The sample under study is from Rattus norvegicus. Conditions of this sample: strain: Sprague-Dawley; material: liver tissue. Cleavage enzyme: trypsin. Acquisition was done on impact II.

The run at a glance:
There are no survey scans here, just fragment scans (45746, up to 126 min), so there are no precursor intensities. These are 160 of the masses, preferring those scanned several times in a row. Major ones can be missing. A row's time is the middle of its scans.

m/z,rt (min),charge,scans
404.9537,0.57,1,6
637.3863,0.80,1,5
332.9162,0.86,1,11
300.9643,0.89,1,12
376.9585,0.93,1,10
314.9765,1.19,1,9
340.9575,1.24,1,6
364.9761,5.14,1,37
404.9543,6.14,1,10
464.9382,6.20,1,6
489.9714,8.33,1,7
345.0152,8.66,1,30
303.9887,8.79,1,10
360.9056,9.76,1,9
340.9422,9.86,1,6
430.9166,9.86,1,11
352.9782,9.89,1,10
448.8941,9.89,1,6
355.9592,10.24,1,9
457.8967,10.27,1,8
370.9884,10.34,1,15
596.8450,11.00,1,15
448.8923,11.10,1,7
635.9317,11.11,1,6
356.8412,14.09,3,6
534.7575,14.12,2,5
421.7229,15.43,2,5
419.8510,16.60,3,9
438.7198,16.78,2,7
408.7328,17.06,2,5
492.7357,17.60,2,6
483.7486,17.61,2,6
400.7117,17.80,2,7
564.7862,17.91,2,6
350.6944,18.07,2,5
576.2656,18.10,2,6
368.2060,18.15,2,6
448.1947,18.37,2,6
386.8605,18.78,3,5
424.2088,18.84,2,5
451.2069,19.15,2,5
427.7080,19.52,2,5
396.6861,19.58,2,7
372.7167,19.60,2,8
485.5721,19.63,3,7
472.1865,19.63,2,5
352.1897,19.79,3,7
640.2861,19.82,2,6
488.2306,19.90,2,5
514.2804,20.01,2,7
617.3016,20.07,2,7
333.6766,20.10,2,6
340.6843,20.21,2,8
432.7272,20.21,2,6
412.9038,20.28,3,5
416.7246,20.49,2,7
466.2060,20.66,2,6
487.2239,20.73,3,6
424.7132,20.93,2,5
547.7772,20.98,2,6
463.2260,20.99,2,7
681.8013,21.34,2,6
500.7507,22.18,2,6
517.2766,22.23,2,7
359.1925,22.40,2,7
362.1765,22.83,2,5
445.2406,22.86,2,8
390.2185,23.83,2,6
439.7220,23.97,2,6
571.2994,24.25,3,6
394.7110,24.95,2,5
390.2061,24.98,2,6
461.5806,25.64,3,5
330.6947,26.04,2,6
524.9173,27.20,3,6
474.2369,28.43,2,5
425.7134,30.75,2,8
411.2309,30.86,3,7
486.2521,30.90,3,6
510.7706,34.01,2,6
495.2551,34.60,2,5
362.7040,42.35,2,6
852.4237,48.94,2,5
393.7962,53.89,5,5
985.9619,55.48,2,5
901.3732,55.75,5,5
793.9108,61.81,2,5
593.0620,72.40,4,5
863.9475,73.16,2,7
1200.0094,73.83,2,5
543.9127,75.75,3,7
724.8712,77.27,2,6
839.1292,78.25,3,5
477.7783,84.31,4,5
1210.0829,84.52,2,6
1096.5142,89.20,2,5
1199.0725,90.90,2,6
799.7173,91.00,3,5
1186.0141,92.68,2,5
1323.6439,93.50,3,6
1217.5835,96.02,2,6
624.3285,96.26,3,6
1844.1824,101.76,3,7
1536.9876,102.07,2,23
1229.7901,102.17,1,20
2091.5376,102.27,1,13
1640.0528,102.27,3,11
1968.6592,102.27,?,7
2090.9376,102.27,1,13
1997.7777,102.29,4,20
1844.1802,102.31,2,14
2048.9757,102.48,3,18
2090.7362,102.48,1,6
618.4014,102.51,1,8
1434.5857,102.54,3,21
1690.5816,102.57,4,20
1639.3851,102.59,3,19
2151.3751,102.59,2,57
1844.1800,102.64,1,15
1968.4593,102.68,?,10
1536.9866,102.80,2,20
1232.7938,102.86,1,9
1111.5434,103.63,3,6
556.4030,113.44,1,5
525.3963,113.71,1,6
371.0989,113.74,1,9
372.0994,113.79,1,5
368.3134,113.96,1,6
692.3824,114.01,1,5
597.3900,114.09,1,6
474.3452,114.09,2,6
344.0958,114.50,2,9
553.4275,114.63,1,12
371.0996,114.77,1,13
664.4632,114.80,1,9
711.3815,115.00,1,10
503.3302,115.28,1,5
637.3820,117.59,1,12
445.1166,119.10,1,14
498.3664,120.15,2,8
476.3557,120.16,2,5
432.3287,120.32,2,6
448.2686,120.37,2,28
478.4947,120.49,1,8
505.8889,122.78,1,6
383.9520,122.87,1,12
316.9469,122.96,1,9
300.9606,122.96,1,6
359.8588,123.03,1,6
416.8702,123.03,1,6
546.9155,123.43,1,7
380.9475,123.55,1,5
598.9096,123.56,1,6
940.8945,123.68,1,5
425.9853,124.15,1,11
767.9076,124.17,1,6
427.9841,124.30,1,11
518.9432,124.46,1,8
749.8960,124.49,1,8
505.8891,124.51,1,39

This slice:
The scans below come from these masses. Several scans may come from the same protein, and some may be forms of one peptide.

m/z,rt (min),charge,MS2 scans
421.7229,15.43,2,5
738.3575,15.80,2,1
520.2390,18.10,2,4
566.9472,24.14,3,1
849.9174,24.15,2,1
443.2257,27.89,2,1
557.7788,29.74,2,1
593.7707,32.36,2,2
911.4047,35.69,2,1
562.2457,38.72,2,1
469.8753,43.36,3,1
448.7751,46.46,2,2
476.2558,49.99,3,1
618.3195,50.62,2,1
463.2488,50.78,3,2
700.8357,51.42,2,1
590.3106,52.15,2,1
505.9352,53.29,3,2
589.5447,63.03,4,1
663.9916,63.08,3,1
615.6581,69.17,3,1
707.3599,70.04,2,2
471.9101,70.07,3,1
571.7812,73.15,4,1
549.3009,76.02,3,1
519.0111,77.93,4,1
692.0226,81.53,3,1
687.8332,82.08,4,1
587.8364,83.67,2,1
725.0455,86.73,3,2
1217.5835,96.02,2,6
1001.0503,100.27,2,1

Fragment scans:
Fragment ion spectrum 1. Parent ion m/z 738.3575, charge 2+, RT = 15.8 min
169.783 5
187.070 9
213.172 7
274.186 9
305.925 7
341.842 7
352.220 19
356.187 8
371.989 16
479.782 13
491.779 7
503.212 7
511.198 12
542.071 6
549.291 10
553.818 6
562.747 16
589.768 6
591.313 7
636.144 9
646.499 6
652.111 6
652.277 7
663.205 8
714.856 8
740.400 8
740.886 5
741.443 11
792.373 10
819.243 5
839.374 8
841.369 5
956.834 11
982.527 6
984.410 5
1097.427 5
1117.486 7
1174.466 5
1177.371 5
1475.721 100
Annotated peaks: 1475.721 p | 274.186 y2 | 839.374 b7
Likeliest peptide: FRPGDEHHPEVR (about even, 60%)
From: Phospholysine phosphohistidine inorganic pyrophosphate phosphatase (Lhpp, Q5I0D5), if the peptide is right

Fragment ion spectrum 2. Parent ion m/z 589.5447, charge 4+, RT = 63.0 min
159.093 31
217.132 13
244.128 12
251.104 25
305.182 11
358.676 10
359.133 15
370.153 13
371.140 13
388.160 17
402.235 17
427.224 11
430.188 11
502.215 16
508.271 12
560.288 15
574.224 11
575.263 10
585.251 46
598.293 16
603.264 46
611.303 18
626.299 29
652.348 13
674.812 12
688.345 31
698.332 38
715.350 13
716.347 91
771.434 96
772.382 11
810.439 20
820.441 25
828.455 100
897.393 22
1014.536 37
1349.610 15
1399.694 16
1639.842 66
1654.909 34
Annotated peaks: 828.455 y9 | 771.434 y8 | 716.347 b6 | 1639.842 y16 | 603.264 b5 | 585.251 b5-H2O | 698.332 b6-H2O | 1014.536 y10 | 159.093 W immonium | 810.439 y9-H2O | 402.235 y4 | 502.215 b4 | 359.133 int(DGW) | 715.350 y14++ | 244.128 b2 | 305.182 y3 | 430.188 int(GWW) | 575.263 a5 | 358.676 b6++
Likeliest peptide: DKEETLPLGDGWWGPGSKPSAK (highly likely, 90%)
From: Epoxide hydrolase 1 (Ephx1, P07687)

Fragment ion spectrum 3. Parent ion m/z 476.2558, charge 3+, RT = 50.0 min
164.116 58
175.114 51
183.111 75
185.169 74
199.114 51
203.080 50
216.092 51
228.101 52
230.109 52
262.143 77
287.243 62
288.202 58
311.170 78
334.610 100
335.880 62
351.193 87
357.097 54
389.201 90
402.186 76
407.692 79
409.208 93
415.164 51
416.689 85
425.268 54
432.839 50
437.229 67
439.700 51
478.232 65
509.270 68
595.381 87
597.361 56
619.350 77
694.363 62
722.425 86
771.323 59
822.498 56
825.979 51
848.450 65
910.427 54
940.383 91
Annotated peaks: no ion series assigned
Likeliest peptide: none found

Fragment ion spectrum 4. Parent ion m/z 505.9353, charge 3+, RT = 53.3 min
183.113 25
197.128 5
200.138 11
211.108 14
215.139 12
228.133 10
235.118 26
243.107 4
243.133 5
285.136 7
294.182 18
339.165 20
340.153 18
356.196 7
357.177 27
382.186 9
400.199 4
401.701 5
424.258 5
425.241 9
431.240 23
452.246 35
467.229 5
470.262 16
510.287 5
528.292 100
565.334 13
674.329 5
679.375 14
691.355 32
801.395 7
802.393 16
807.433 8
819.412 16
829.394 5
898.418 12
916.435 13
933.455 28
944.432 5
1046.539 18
Annotated peaks: 528.292 y4 | 452.246 b4-H2O | 691.355 y5 | 933.455 y7 | 357.177 b3 | 235.118 int(PH) | 431.240 y3 | 339.165 b3-H2O | 294.182 y2 | 1046.539 y8 | 340.153 b3-NH3 | 802.393 y6-NH3 | 470.262 b4 | 819.412 y6 | 679.375 b6-H2O | 211.108 b2-NH3 | 916.435 y7-NH3 | 565.334 b5-H2O | 215.139 int(EI-CO) | 200.138 a2 | 228.133 b2 | 382.186 int(PHF) | 807.433 b7-H2O | 285.136 int(HF) | 467.229 y7++ | 243.133 int(EI) | 401.701 y6-NH3++ | 674.329 y5-NH3 | 243.107 int(NQ)
Likeliest peptide: QVEILNQYPHFK (almost certain, 99%)
From: Epoxide hydrolase 1 (Ephx1, P07687)

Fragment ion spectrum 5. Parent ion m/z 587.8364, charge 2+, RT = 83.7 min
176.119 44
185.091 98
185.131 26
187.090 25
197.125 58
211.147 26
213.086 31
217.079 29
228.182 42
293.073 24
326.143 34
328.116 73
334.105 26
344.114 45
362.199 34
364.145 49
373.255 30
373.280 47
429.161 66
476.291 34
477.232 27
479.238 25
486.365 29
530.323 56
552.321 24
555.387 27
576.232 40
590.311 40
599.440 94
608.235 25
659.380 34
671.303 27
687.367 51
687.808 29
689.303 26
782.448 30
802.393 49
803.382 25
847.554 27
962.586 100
Annotated peaks: 962.586 y8 | 185.091 a2 | 599.440 y5 | 328.116 b3 | 429.161 b4 | 530.323 y9++ | 687.367 int(PDTFLI) | 802.393 b7 | 373.280 y3 | 576.232 b5 | 213.086 b2 | 486.365 y4 | 671.303 b6-H2O | 477.232 int(DTFL) | 847.554 y7 | 689.303 b6
Likeliest peptide: DPDTFLIIIK (almost certain, 99%)
From: 3-hydroxyisobutyryl-CoA hydrolase, mitochondrial (Hibch, Q5XIE6)

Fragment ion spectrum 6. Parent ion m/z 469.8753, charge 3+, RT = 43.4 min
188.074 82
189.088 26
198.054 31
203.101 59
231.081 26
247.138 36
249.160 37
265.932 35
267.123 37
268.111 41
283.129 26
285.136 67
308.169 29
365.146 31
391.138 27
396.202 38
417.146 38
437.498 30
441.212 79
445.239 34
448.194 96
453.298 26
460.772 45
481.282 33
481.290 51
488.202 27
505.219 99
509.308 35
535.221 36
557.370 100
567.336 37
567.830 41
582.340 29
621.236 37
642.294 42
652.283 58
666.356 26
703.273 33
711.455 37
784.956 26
Annotated peaks: 505.219 b4 | 448.194 b3 | 441.212 y3 | 285.136 b2 | 652.283 b5 | 642.294 y5 | 267.123 b2-H2O | 365.146 int(SNY)
Likeliest peptide: FHYGFNSNYMK (almost certain, 99%)
From: Epoxide hydrolase 1 (Ephx1, P07687)

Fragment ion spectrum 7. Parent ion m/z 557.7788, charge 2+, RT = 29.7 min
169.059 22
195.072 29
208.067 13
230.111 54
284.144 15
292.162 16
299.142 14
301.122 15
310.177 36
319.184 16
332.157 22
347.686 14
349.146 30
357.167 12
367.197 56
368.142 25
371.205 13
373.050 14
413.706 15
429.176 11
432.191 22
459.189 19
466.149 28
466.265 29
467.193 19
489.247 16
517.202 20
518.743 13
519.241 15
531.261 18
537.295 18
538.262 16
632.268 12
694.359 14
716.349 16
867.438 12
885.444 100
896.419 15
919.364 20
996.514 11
Annotated peaks: 885.444 y8 | 367.197 y3 | 230.111 b2 | 310.177 y2 | 466.265 y4 | 537.295 y5 | 292.162 y2-H2O | 632.268 b6-NH3 | 867.438 y8-H2O
Likeliest peptide: TQSNFAVGYK (almost certain, 99%)
From: Non-selective voltage-gated ion channel VDAC1 (Vdac1, Q9Z2L0)

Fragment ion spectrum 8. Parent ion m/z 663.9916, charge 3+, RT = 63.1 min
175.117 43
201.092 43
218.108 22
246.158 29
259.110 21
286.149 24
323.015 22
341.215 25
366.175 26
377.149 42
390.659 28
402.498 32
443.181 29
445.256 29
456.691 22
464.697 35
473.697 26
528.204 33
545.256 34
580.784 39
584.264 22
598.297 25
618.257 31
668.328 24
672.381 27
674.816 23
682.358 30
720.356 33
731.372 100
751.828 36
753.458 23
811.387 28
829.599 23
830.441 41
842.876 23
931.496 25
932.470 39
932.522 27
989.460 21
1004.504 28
Annotated peaks: 731.372 y6 | 175.117 y1 | 830.441 y7 | 528.204 b5-H2O | 246.158 y2 | 931.496 y8
Likeliest peptide: NTDNTLGTEITVEDQLAR (highly likely, 90%)
From: Non-selective voltage-gated ion channel VDAC1 (Vdac1, Q9Z2L0)

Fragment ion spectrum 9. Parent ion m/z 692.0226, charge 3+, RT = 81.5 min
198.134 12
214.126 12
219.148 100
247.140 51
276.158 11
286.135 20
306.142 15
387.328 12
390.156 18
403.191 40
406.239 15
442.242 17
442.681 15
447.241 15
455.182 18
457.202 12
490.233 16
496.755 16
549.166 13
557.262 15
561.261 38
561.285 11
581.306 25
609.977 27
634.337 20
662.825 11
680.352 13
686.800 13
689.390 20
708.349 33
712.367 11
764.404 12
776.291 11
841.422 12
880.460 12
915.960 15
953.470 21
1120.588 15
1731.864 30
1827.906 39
Annotated peaks: 219.148 a2 | 247.140 b2 | 1827.906 y17 | 561.261 int(PTGFSA) | 609.977 y17+++ | 581.306 y5 | 634.337 y11++ | 306.142 int(TGF) | 1120.588 y10 | 276.158 y2
Likeliest peptide: FVPTGFSAFPSELLHAPEK (about even, 55%)
From: Epoxide hydrolase 1 (Ephx1, P07687), if the peptide is right

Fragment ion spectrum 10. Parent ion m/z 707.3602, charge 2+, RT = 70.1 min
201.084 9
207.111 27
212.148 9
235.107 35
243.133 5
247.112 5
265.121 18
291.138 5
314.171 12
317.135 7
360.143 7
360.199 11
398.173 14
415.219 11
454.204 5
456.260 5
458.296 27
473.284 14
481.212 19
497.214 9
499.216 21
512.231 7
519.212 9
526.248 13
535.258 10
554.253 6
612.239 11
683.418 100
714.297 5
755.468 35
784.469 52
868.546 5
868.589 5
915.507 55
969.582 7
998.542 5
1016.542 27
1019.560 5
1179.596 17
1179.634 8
Annotated peaks: 683.418 y6 | 915.507 y8 | 784.469 y7 | 235.107 b2 | 1016.542 y9 | 207.111 a2 | 499.216 b4 | 481.212 b4-H2O | 398.173 b3 | 473.284 y4 | 612.239 b5-H2O | 360.199 y3 | 1179.634 y10 | 998.542 y9-H2O | 456.260 y4-NH3
Likeliest peptide: SFYTMTPLLGQR (almost certain, 99%)
From: Epoxide hydrolase 1 (Ephx1, P07687)

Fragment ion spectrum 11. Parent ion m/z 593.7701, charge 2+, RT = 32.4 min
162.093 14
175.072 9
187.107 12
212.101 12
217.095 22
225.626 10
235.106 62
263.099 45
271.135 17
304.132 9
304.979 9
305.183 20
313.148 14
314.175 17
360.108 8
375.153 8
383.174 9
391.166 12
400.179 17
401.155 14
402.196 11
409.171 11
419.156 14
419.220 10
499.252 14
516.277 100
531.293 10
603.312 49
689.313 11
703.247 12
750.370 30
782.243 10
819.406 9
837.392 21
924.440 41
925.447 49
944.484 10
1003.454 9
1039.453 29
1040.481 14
Annotated peaks: 516.277 y5 | 235.106 a2 | 603.312 y6 | 263.099 b2 | 924.440 y9 | 750.370 y7 | 1039.453 y10 | 837.392 y8 | 305.183 y3 | 400.179 int(SPNT) | 313.148 int(PNT) | 499.252 y5-NH3 | 419.156 b4-H2O | 212.101 int(PN) | 187.107 y2-NH3 | 402.196 y4-NH3 | 409.171 int(SSFS) | 419.220 y4 | 175.072 int(SS) | 819.406 y8-H2O
Likeliest peptide: FDSSFSPNTGK (almost certain, 99%)
From: Non-selective voltage-gated ion channel VDAC1 (Vdac1, Q9Z2L0)

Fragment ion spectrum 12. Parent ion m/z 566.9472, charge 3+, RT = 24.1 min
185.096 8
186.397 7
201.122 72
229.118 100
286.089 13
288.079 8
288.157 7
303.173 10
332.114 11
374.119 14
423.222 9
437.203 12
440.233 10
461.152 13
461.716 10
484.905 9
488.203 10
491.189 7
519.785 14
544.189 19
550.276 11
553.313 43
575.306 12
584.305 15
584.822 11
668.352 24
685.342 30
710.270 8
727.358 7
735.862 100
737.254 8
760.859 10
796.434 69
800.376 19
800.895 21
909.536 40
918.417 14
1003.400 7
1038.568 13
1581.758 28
Annotated peaks: 735.862 y12++ | 229.118 b2 | 201.122 a2 | 796.434 y6 | 553.313 y4 | 909.536 y7 | 685.342 y11++ | 1581.758 y13-H2O | 668.352 y5 | 800.376 y13++ | 584.305 y9++ | 519.785 y8++ | 374.119 int(DEE) | 1038.568 y8 | 461.152 int(SDEE) | 575.306 y9-H2O++ | 303.173 y2 | 440.233 y3 | 727.358 y12-NH3++
Likeliest peptide: VETSDEEIKDLHQR (almost certain, 99%)
From: Epoxide hydrolase 1 (Ephx1, P07687)

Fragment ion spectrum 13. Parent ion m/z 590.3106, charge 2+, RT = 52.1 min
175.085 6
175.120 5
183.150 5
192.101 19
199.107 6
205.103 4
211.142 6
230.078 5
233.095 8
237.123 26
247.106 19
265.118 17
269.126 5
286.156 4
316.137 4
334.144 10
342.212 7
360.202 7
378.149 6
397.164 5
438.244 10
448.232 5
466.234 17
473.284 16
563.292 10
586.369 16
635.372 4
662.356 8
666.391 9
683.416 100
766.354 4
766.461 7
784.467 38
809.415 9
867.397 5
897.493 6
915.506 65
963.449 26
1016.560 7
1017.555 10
Against scan 10, this peptide measures about 234.10 Da lighter. Recurring here: scan 10's y3, y4, y6, y7, y8 and y9. Moved by the same mass: scan 10's b4 to 265.118 (b2 here).
Annotated peaks: 683.416 y6 | 915.506 y8 | 784.467 y7 | 237.123 a2 | 247.106 b2-H2O | 265.118 b2 | 473.284 y4 | 586.369 y5 | 334.144 int(TMT) | 666.391 y6-NH3 | 233.095 int(TM) | 360.202 y3 | 342.212 y6++ | 1016.560 y9 | 766.461 y7-H2O | 211.142 int(PL) | 897.493 y8-H2O | 378.149 b3-H2O | 199.107 int(TP) | 175.120 y1 | 183.150 int(PL-CO) | 286.156 y2-NH3
Likeliest peptide: YTMTPLLGQR (almost certain, 99%)
From: Epoxide hydrolase 1 (Ephx1, P07687)

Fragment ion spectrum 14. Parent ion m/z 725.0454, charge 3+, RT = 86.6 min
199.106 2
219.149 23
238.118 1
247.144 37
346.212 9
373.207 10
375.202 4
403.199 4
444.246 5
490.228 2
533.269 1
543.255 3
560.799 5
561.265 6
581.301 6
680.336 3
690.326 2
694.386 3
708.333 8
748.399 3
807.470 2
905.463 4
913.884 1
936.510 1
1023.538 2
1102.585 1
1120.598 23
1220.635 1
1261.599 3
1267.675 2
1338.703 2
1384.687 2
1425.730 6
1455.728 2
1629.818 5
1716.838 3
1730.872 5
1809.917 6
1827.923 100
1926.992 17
Annotated peaks: 1827.923 y17 | 247.144 b2 | 1120.598 y10 | 219.149 a2 | 1926.992 y18 | 373.207 y3 | 346.212 b3 | 1425.730 y13 | 1809.917 y17-H2O | 561.265 int(PTGFSA) | 581.301 y5 | 1730.872 y16 | 444.246 y4 | 560.799 y10++ | 1629.818 y15 | 905.463 y17-H2O++ | 403.199 int(PTGF) | 748.399 b7 | 694.386 y6 | 807.470 y7 | 490.228 int(PTGFS) | 1338.703 y12 | 1267.675 y11 | 1023.538 y9 | 199.106 int(PT) | 1102.585 y10-H2O | 936.510 y8
Likeliest peptide: VFVPTGFSAFPSELLHAPEK (almost certain, 99%)
From: Epoxide hydrolase 1 (Ephx1, P07687)

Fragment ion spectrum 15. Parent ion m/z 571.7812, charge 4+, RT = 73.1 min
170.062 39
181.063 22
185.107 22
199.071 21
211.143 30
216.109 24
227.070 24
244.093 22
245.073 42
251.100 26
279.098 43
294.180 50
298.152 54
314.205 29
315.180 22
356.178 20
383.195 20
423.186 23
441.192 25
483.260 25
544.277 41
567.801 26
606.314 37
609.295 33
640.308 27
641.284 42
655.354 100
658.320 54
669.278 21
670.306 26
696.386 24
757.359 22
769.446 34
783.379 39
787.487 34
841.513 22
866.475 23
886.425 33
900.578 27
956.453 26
Annotated peaks: 298.152 b2-NH3 | 658.320 y5 | 294.180 y2 | 641.284 y5-NH3 | 544.277 y4 | 886.425 y7 | 640.308 y5-H2O | 757.359 b13++ | 315.180 b2
Likeliest peptide: WKPADLKDVTDEDLNSYFK (highly likely, 90%)
From: 3-hydroxyisobutyryl-CoA hydrolase, mitochondrial (Hibch, Q5XIE6)

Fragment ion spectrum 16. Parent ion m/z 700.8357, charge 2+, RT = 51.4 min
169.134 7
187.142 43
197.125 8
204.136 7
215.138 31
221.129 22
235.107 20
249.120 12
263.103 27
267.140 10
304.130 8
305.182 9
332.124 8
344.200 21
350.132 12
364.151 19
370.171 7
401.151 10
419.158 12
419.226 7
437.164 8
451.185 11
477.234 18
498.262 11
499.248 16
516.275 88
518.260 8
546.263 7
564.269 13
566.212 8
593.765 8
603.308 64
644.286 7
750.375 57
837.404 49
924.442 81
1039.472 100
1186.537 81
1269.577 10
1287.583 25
Against scan 11, the neutral mass is about 214.13 Da heavier. The peaks in common include that scan's y3, y4, y5, y6, y7, y8, y9 and y10. Shifted by that mass: scan 11's b2 to 477.234 (b4 here).
Annotated peaks: 1039.472 y10 | 516.275 y5 | 1186.537 y11 | 924.442 y9 | 603.308 y6 | 750.375 y7 | 837.404 y8 | 187.142 a2 | 215.138 b2 | 263.103 int(FD) | 1287.583 y12 | 344.200 b3-H2O | 235.107 int(SF) | 364.151 int(TFD) | 477.234 b4 | 499.248 y5-NH3 | 564.269 b5 | 350.132 int(FDS) | 498.262 y5-H2O | 451.185 int(TFDS) | 1269.577 y12-H2O | 305.182 y3 | 437.164 int(FDSS) | 197.125 b2-H2O | 332.124 int(FDS-H2O) | 593.765 y11++ | 204.136 y2 | 419.226 y4 | 370.171 int(PNTG) | 546.263 b5-H2O | 644.286 y12++
Likeliest peptide: LTFDSSFSPNTGK (almost certain, 99%)
From: Non-selective voltage-gated ion channel VDAC1 (Vdac1, Q9Z2L0)

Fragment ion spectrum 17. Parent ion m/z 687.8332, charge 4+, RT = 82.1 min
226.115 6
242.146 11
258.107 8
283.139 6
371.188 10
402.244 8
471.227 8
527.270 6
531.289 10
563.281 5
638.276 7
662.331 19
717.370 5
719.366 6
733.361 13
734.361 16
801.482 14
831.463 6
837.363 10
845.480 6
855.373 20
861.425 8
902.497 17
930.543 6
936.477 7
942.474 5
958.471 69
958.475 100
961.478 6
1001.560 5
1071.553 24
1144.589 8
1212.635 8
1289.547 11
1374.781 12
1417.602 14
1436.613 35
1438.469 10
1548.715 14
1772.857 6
Annotated peaks: 958.475 y8 | 1436.613 b12 | 1071.553 y9 | 855.373 b7 | 662.331 y5 | 733.361 y6 | 1289.547 b11 | 837.363 b7-H2O | 531.289 y4 | 471.227 y8-NH3++ | 402.244 y3 | 258.107 b2 | 861.425 y7 | 527.270 y9-H2O++ | 283.139 int(GQP) | 1772.857 b15-H2O
Likeliest peptide: EQQHFGQPSSYFLQLPQAMELNR (almost certain, 99%)
From: Kynurenine--oxoglutarate transaminase 1 (Kyat1, Q08415)

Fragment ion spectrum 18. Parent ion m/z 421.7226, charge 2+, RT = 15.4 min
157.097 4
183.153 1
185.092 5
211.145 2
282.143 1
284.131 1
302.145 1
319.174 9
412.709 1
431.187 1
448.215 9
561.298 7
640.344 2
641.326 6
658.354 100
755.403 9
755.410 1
Annotated peaks: 658.354 y6 | 319.174 y3 | 448.215 y4 | 755.403 y7 | 561.298 y5 | 641.326 y6-NH3 | 185.092 b2 | 157.097 a2 | 211.145 int(PL) | 640.344 y6-H2O | 431.187 y4-NH3 | 282.143 b3 | 302.145 y3-NH3
Likeliest peptide: SPPLEGSR (almost certain, 99%)
From: Epoxide hydrolase 1 (Ephx1, P07687)

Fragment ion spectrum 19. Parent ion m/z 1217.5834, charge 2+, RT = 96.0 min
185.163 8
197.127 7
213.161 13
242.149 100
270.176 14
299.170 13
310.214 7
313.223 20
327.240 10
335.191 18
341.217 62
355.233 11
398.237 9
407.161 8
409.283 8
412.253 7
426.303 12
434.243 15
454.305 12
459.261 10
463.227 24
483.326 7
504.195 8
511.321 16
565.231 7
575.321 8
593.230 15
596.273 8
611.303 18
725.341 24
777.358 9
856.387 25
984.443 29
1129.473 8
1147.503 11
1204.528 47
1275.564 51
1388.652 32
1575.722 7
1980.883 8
Annotated peaks: 242.149 b3 | 341.217 b4 | 1275.564 y11 | 1204.528 y10 | 1388.652 y12 | 984.443 y8 | 856.387 y7 | 725.341 y6 | 313.223 a4 | 335.191 y3 | 611.303 y5 | 511.321 b6 | 213.161 int(LV) | 454.305 b5 | 426.303 a5 | 1147.503 y9 | 185.163 int(LV-CO) | 1980.883 y17 | 483.326 a6
Likeliest peptide: GALVLGYEGWLAGYQMNFETSK (almost certain, 99%)
From: Non-selective voltage-gated ion channel VDAC1 (Vdac1, Q9Z2L0)

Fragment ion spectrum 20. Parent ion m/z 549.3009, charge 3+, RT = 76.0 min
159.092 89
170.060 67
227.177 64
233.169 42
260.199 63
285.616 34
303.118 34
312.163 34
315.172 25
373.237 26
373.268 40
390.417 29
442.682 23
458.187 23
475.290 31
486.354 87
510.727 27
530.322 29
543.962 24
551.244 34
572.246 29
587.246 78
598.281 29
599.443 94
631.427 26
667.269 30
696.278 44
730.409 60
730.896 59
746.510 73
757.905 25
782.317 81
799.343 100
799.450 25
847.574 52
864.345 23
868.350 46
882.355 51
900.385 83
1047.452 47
Compared with scan 5, this peptide measures about 471.22 Da heavier. Recurring here: scan 5's y5 and y9++. Shifted by that mass: that scan's b3 to 799.343 (b6 here), b4 to 900.385 (b7 here), b5 to 1047.452 (b8 here).
Annotated peaks: 799.343 b6 | 599.443 y5 | 159.092 W immonium | 900.385 b7 | 782.317 b6-NH3 | 587.246 b4 | 746.510 y6 | 260.199 y2 | 730.409 y12++ | 847.574 y7 | 1047.452 b8 | 285.616 b4-NH3++ | 475.290 int(TFLI) | 530.322 y9++
Likeliest peptide: WERDPDTFLIIIK (almost certain, 99%)
From: 3-hydroxyisobutyryl-CoA hydrolase, mitochondrial (Hibch, Q5XIE6)

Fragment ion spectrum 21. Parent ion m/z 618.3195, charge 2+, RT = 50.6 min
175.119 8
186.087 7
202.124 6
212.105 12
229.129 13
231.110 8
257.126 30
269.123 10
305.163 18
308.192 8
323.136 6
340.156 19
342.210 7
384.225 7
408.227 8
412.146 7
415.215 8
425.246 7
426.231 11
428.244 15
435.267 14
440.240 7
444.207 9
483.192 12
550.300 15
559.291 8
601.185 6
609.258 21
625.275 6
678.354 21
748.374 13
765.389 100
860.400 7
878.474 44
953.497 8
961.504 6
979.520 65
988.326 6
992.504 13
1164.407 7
Annotated peaks: 765.389 y6 | 979.520 y8 | 878.474 y7 | 257.126 b3 | 678.354 y5 | 305.163 y2-NH3 | 550.300 y4 | 435.267 y3 | 229.129 a3 | 444.207 int(LSQD) | 175.119 y1 | 186.087 int(GQ) | 961.504 y8-H2O
Likeliest peptide: AGQTLSQDLFR (almost certain, 99%)
From: 3-hydroxyisobutyryl-CoA hydrolase, mitochondrial (Hibch, Q5XIE6)

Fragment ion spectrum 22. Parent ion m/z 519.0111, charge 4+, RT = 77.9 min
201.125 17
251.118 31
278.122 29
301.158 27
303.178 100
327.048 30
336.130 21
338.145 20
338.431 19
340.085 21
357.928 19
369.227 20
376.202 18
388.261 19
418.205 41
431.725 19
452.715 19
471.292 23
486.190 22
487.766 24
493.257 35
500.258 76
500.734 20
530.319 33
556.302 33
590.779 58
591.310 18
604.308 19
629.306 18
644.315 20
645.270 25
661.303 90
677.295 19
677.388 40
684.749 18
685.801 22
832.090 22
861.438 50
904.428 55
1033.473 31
Annotated peaks: 303.178 y2 | 661.303 y5 | 861.438 b7 | 418.205 y3 | 556.302 b9++
Likeliest peptide: YREDLLAHLMVAGWDQR (highly likely, 90%)
From: Proteasome subunit beta type-9 (Psmb9, A0A8I6AMP2)

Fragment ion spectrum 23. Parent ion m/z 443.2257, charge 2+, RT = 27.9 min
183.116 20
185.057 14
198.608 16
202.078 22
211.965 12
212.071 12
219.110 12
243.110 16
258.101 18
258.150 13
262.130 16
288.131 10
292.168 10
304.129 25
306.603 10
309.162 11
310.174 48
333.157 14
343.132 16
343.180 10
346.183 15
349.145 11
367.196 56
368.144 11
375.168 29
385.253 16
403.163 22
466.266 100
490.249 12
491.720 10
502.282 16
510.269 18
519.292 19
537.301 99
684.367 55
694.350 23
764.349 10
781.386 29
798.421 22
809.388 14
Against scan 7, this peptide measures about 229.11 Da lighter. Recurring here: scan 7's y2, y3, y4 and y5.
Annotated peaks: 466.266 y4 | 537.301 y5 | 367.196 y3 | 684.367 y6 | 310.174 y2 | 781.386 y7-NH3 | 798.421 y7 | 403.163 b4-NH3 | 185.057 b2-NH3 | 219.110 int(FA) | 349.145 b3
Likeliest peptide: SNFAVGYK (almost certain, 99%)
From: Non-selective voltage-gated ion channel VDAC1 (Vdac1, Q9Z2L0)

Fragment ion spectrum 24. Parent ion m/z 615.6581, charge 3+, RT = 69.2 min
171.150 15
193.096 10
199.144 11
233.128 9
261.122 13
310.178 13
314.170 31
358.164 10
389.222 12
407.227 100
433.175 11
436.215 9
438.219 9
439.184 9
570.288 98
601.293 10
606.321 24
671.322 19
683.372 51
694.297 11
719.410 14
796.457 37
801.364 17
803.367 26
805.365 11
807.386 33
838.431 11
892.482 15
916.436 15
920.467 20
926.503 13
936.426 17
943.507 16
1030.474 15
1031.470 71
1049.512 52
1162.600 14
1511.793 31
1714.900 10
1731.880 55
Annotated peaks: 407.227 y3 | 570.288 y4 | 1731.880 y14 | 1049.512 b9 | 683.372 y5 | 796.457 y6 | 807.386 b7 | 1511.793 y12 | 920.467 b8 | 1162.600 b10 | 261.122 int(YP) | 310.178 y2 | 233.128 int(YP-CO)
Likeliest peptide: LGYTEKDIELLYPYK (almost certain, 99%)
From: Epoxide hydrolase 1 (Ephx1, P07687)

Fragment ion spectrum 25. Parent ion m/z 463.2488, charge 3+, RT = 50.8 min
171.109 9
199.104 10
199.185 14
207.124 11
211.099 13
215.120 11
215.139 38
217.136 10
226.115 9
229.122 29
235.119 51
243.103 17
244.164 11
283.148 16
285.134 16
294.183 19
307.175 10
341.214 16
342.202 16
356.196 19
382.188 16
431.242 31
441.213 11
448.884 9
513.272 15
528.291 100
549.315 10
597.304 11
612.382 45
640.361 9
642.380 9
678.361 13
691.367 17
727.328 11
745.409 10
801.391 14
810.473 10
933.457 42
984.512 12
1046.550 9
Against scan 4, the neutral mass is about 128.06 Da lighter. The peaks in common include that scan's y2, y3, y4, y5, y7 and y8. Moved by the same mass: that scan's b3 to 229.122 (b2 here), b4 to 342.202 (b3 here).
Annotated peaks: 528.291 y4 | 933.457 y7 | 431.242 y3 | 229.122 b2 | 294.183 y2 | 356.196 int(LNQ) | 691.367 y5 | 342.202 b3 | 382.188 int(PHF) | 1046.550 y8
Likeliest peptide: VEILNQYPHFK (almost certain, 99%)
From: Epoxide hydrolase 1 (Ephx1, P07687)

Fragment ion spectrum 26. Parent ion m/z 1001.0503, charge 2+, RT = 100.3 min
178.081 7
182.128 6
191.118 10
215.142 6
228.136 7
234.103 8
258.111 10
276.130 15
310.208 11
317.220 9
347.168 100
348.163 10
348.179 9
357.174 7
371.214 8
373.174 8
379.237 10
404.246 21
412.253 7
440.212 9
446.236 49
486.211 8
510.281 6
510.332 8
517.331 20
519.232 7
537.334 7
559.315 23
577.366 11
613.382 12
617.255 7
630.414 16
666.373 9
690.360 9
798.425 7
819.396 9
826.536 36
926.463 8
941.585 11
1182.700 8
Annotated peaks: 347.168 b3 | 446.236 b4 | 826.536 y8 | 559.315 b5 | 404.246 y4 | 517.331 y5 | 630.414 y6 | 276.130 int(FQ) | 613.382 y6-NH3 | 310.208 int(PVL) | 191.118 a2 | 819.396 b7 | 440.212 int(ENPV) | 690.360 b6 | 317.220 y3 | 1182.700 y11 | 357.174 int(LEN)
Likeliest peptide: AFQVLMELENPVLISLGK (almost certain, 99%)
From: Phospholysine phosphohistidine inorganic pyrophosphate phosphatase (Lhpp, Q5I0D5)

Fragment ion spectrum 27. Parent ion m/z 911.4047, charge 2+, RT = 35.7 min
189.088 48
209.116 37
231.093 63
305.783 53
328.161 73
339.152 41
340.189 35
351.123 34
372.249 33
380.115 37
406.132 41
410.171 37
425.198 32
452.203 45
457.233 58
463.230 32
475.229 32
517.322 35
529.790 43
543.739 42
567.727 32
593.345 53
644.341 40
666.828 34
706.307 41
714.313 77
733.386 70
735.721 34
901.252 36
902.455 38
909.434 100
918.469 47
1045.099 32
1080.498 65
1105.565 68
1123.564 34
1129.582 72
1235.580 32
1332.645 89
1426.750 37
Annotated peaks: 1332.645 y13 | 918.469 y9 | 706.307 y7 | 666.828 y13++ | 1235.580 y12
Likeliest peptide: TEDGSPSTELVSGASDNR (about even, 60%)
From: Elongator complex protein 2 (Elp2, Q496Z0), if the peptide is right

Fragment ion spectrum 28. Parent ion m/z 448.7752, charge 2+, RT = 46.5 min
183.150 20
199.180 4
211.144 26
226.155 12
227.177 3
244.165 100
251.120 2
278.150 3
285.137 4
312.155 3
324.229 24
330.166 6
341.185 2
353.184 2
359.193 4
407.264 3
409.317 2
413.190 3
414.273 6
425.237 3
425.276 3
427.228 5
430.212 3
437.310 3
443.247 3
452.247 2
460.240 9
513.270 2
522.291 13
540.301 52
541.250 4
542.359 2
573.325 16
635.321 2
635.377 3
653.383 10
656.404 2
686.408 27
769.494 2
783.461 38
Annotated peaks: 244.165 y2 | 540.301 int(PLLTD) | 783.461 y7 | 686.408 y6 | 211.144 b2 | 324.229 b3 | 183.150 a2 | 573.325 y5 | 226.155 y2-H2O | 653.383 b6 | 460.240 y4 | 330.166 int(LTD) | 199.180 int(LL-CO) | 359.193 y3 | 425.276 int(PLLT) | 443.247 int(LLTD) | 312.155 int(LTD-H2O) | 635.377 b6-H2O | 227.177 int(LL) | 437.310 b4 | 409.317 a4 | 341.185 y3-H2O
Likeliest peptide: IPLLTDPK (almost certain, 99%)
From: Epoxide hydrolase 1 (Ephx1, P07687)

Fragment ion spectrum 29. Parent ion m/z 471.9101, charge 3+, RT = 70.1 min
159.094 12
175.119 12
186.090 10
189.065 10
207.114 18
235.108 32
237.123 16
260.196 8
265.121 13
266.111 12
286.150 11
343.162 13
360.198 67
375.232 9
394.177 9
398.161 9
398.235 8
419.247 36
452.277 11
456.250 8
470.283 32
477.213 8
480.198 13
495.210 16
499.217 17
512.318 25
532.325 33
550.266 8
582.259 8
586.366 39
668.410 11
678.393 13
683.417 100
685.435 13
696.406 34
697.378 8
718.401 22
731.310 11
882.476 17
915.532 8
The same neutral mass as scan 10, at another charge and at about the same time. Recurring here: scan 10's b2, b4, y3 and y6.
Annotated peaks: 683.417 y6 | 360.198 y3 | 586.366 y5 | 235.108 b2 | 207.114 a2 | 499.217 b4 | 175.119 y1 | 731.310 b6 | 286.150 y2-NH3
Likeliest peptide: SFYTMTPLLGQR (almost certain, 99%)
From: Epoxide hydrolase 1 (Ephx1, P07687)

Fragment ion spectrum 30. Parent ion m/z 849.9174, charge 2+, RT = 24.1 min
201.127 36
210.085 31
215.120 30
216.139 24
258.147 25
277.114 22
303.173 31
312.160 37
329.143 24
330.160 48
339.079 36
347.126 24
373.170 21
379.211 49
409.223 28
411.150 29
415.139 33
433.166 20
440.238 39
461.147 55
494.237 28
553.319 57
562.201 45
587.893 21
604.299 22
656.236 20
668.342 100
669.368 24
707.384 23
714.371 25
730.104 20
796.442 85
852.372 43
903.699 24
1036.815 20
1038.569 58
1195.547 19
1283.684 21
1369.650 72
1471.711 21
Same neutral mass as scan 12, at another charge and at about the same time. The peaks in common include that scan's y2, y3, y4, y5, y6 and y8.
Annotated peaks: 668.342 y5 | 796.442 y6 | 1369.650 y11 | 1038.569 y8 | 553.319 y4 | 461.147 int(SDEE) | 330.160 b3 | 440.238 y3 | 312.160 b3-H2O | 201.127 a2 | 303.173 y2 | 494.237 int(DLHQ)
Likeliest peptide: VETSDEEIKDLHQR (almost certain, 98%)
From: Epoxide hydrolase 1 (Ephx1, P07687)

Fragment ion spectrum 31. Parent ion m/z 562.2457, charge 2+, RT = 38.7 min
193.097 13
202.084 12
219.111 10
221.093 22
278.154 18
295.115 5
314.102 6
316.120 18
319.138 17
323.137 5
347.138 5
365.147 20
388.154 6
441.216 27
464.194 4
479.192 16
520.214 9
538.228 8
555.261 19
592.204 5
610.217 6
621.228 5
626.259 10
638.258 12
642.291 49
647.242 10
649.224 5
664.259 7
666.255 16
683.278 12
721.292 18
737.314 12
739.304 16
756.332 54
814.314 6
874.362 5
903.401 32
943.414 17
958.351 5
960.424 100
Compared with scan 6, the neutral mass is about 284.13 Da lighter. Recurring here: that scan's y3 and y5. Shifted by that mass: that scan's b4 to 221.093 (b2 here).
Annotated peaks: 960.424 y8 | 756.332 y6 | 642.291 y5 | 903.401 y7 | 441.216 y3 | 221.093 b2 | 365.147 int(SNY) | 555.261 y4 | 278.154 y2 | 319.138 int(GFN) | 479.192 int(NSNY) | 739.304 y6-NH3 | 666.255 b6-NH3 | 193.097 a2 | 683.278 b6 | 538.228 y4-NH3 | 464.194 b4-H2O
Likeliest peptide: YGFNSNYMK (almost certain, 99%)
From: Epoxide hydrolase 1 (Ephx1, P07687)

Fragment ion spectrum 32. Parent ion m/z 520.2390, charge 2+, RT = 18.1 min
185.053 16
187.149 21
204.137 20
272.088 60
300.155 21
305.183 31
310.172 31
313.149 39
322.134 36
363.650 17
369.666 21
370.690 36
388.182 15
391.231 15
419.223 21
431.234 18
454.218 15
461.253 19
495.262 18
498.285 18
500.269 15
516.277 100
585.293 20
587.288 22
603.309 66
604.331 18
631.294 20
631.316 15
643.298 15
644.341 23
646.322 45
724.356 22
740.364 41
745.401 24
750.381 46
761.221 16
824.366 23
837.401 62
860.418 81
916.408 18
Against scan 11, this peptide measures about 147.06 Da lighter. Shared peaks include scan 11's y3, y4, y5, y6, y7 and y8.
Annotated peaks: 516.277 y5 | 603.309 y6 | 837.401 y8 | 272.088 b3-H2O | 750.381 y7 | 313.149 int(PNT) | 305.183 y3 | 419.223 y4 | 204.137 y2 | 585.293 y6-H2O | 185.053 b2-H2O | 454.218 y9-NH3++
Likeliest peptide: DSSFSPNTGK (almost certain, 99%)
From: Non-selective voltage-gated ion channel VDAC1 (Vdac1, Q9Z2L0)

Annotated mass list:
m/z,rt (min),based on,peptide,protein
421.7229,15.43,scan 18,SPPLEGSR,Ephx1
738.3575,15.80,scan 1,FRPGDEHHPEVR (uncertain),"Lhpp, if the peptide is right"
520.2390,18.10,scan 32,DSSFSPNTGK,Vdac1
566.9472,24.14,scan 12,VETSDEEIKDLHQR,Ephx1
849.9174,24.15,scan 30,VETSDEEIKDLHQR,Ephx1
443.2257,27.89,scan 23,SNFAVGYK,Vdac1
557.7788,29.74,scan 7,TQSNFAVGYK,Vdac1
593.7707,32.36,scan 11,FDSSFSPNTGK,Vdac1
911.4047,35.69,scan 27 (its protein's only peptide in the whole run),TEDGSPSTELVSGASDNR (uncertain),"Elp2, if the peptide is right (rests on one peptide)"
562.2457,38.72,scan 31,YGFNSNYMK,Ephx1
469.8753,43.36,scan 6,FHYGFNSNYMK,Ephx1
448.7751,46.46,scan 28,IPLLTDPK,Ephx1
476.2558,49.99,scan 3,no label,-
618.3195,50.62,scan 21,AGQTLSQDLFR,Hibch
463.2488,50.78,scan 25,VEILNQYPHFK,Ephx1
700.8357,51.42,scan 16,LTFDSSFSPNTGK,Vdac1
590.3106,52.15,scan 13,YTMTPLLGQR,Ephx1
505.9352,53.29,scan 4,QVEILNQYPHFK,Ephx1
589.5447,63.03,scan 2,DKEETLPLGDGWWGPGSKPSAK,Ephx1
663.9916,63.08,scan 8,NTDNTLGTEITVEDQLAR,Vdac1
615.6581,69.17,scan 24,LGYTEKDIELLYPYK,Ephx1
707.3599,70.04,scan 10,SFYTMTPLLGQR,Ephx1
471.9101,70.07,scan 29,SFYTMTPLLGQR,Ephx1
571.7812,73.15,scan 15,WKPADLKDVTDEDLNSYFK,Hibch
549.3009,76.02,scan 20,WERDPDTFLIIIK,Hibch
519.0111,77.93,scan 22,YREDLLAHLMVAGWDQR,Psmb9
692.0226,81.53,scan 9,FVPTGFSAFPSELLHAPEK (uncertain),"Ephx1, if the peptide is right"
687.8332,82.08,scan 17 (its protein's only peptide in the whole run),EQQHFGQPSSYFLQLPQAMELNR,Kyat1 (rests on one peptide)
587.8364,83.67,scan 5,DPDTFLIIIK,Hibch
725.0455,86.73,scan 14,VFVPTGFSAFPSELLHAPEK,Ephx1
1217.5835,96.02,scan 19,GALVLGYEGWLAGYQMNFETSK,Vdac1
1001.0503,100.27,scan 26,AFQVLMELENPVLISLGK,Lhpp

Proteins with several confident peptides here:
- Scans 2, 4, 6, 10, 12, 13, 14, 18, 24, 25, 28, 29, 30 and 31: 12 peptides of Epoxide hydrolase 1 (Ephx1, P07687). These scans cover residues 22-43, 53-66, 73-91, 106-117, 161-168, 256-267, 272-286 and 392-411 of its 455 residues. Scan 9 may belong here too.
- Scans 5, 15, 20 and 21: 4 peptides of 3-hydroxyisobutyryl-CoA hydrolase, mitochondrial (Hibch, Q5XIE6). These scans cover residues 74-86, 108-118 and 358-376 of its 385 residues.
- Scans 7, 8, 11, 16, 19, 23 and 32: 7 peptides of Non-selective voltage-gated ion channel VDAC1 (Vdac1, Q9Z2L0). These scans cover residues 76-93, 97-109, 140-161 and 165-174 of its 283 residues.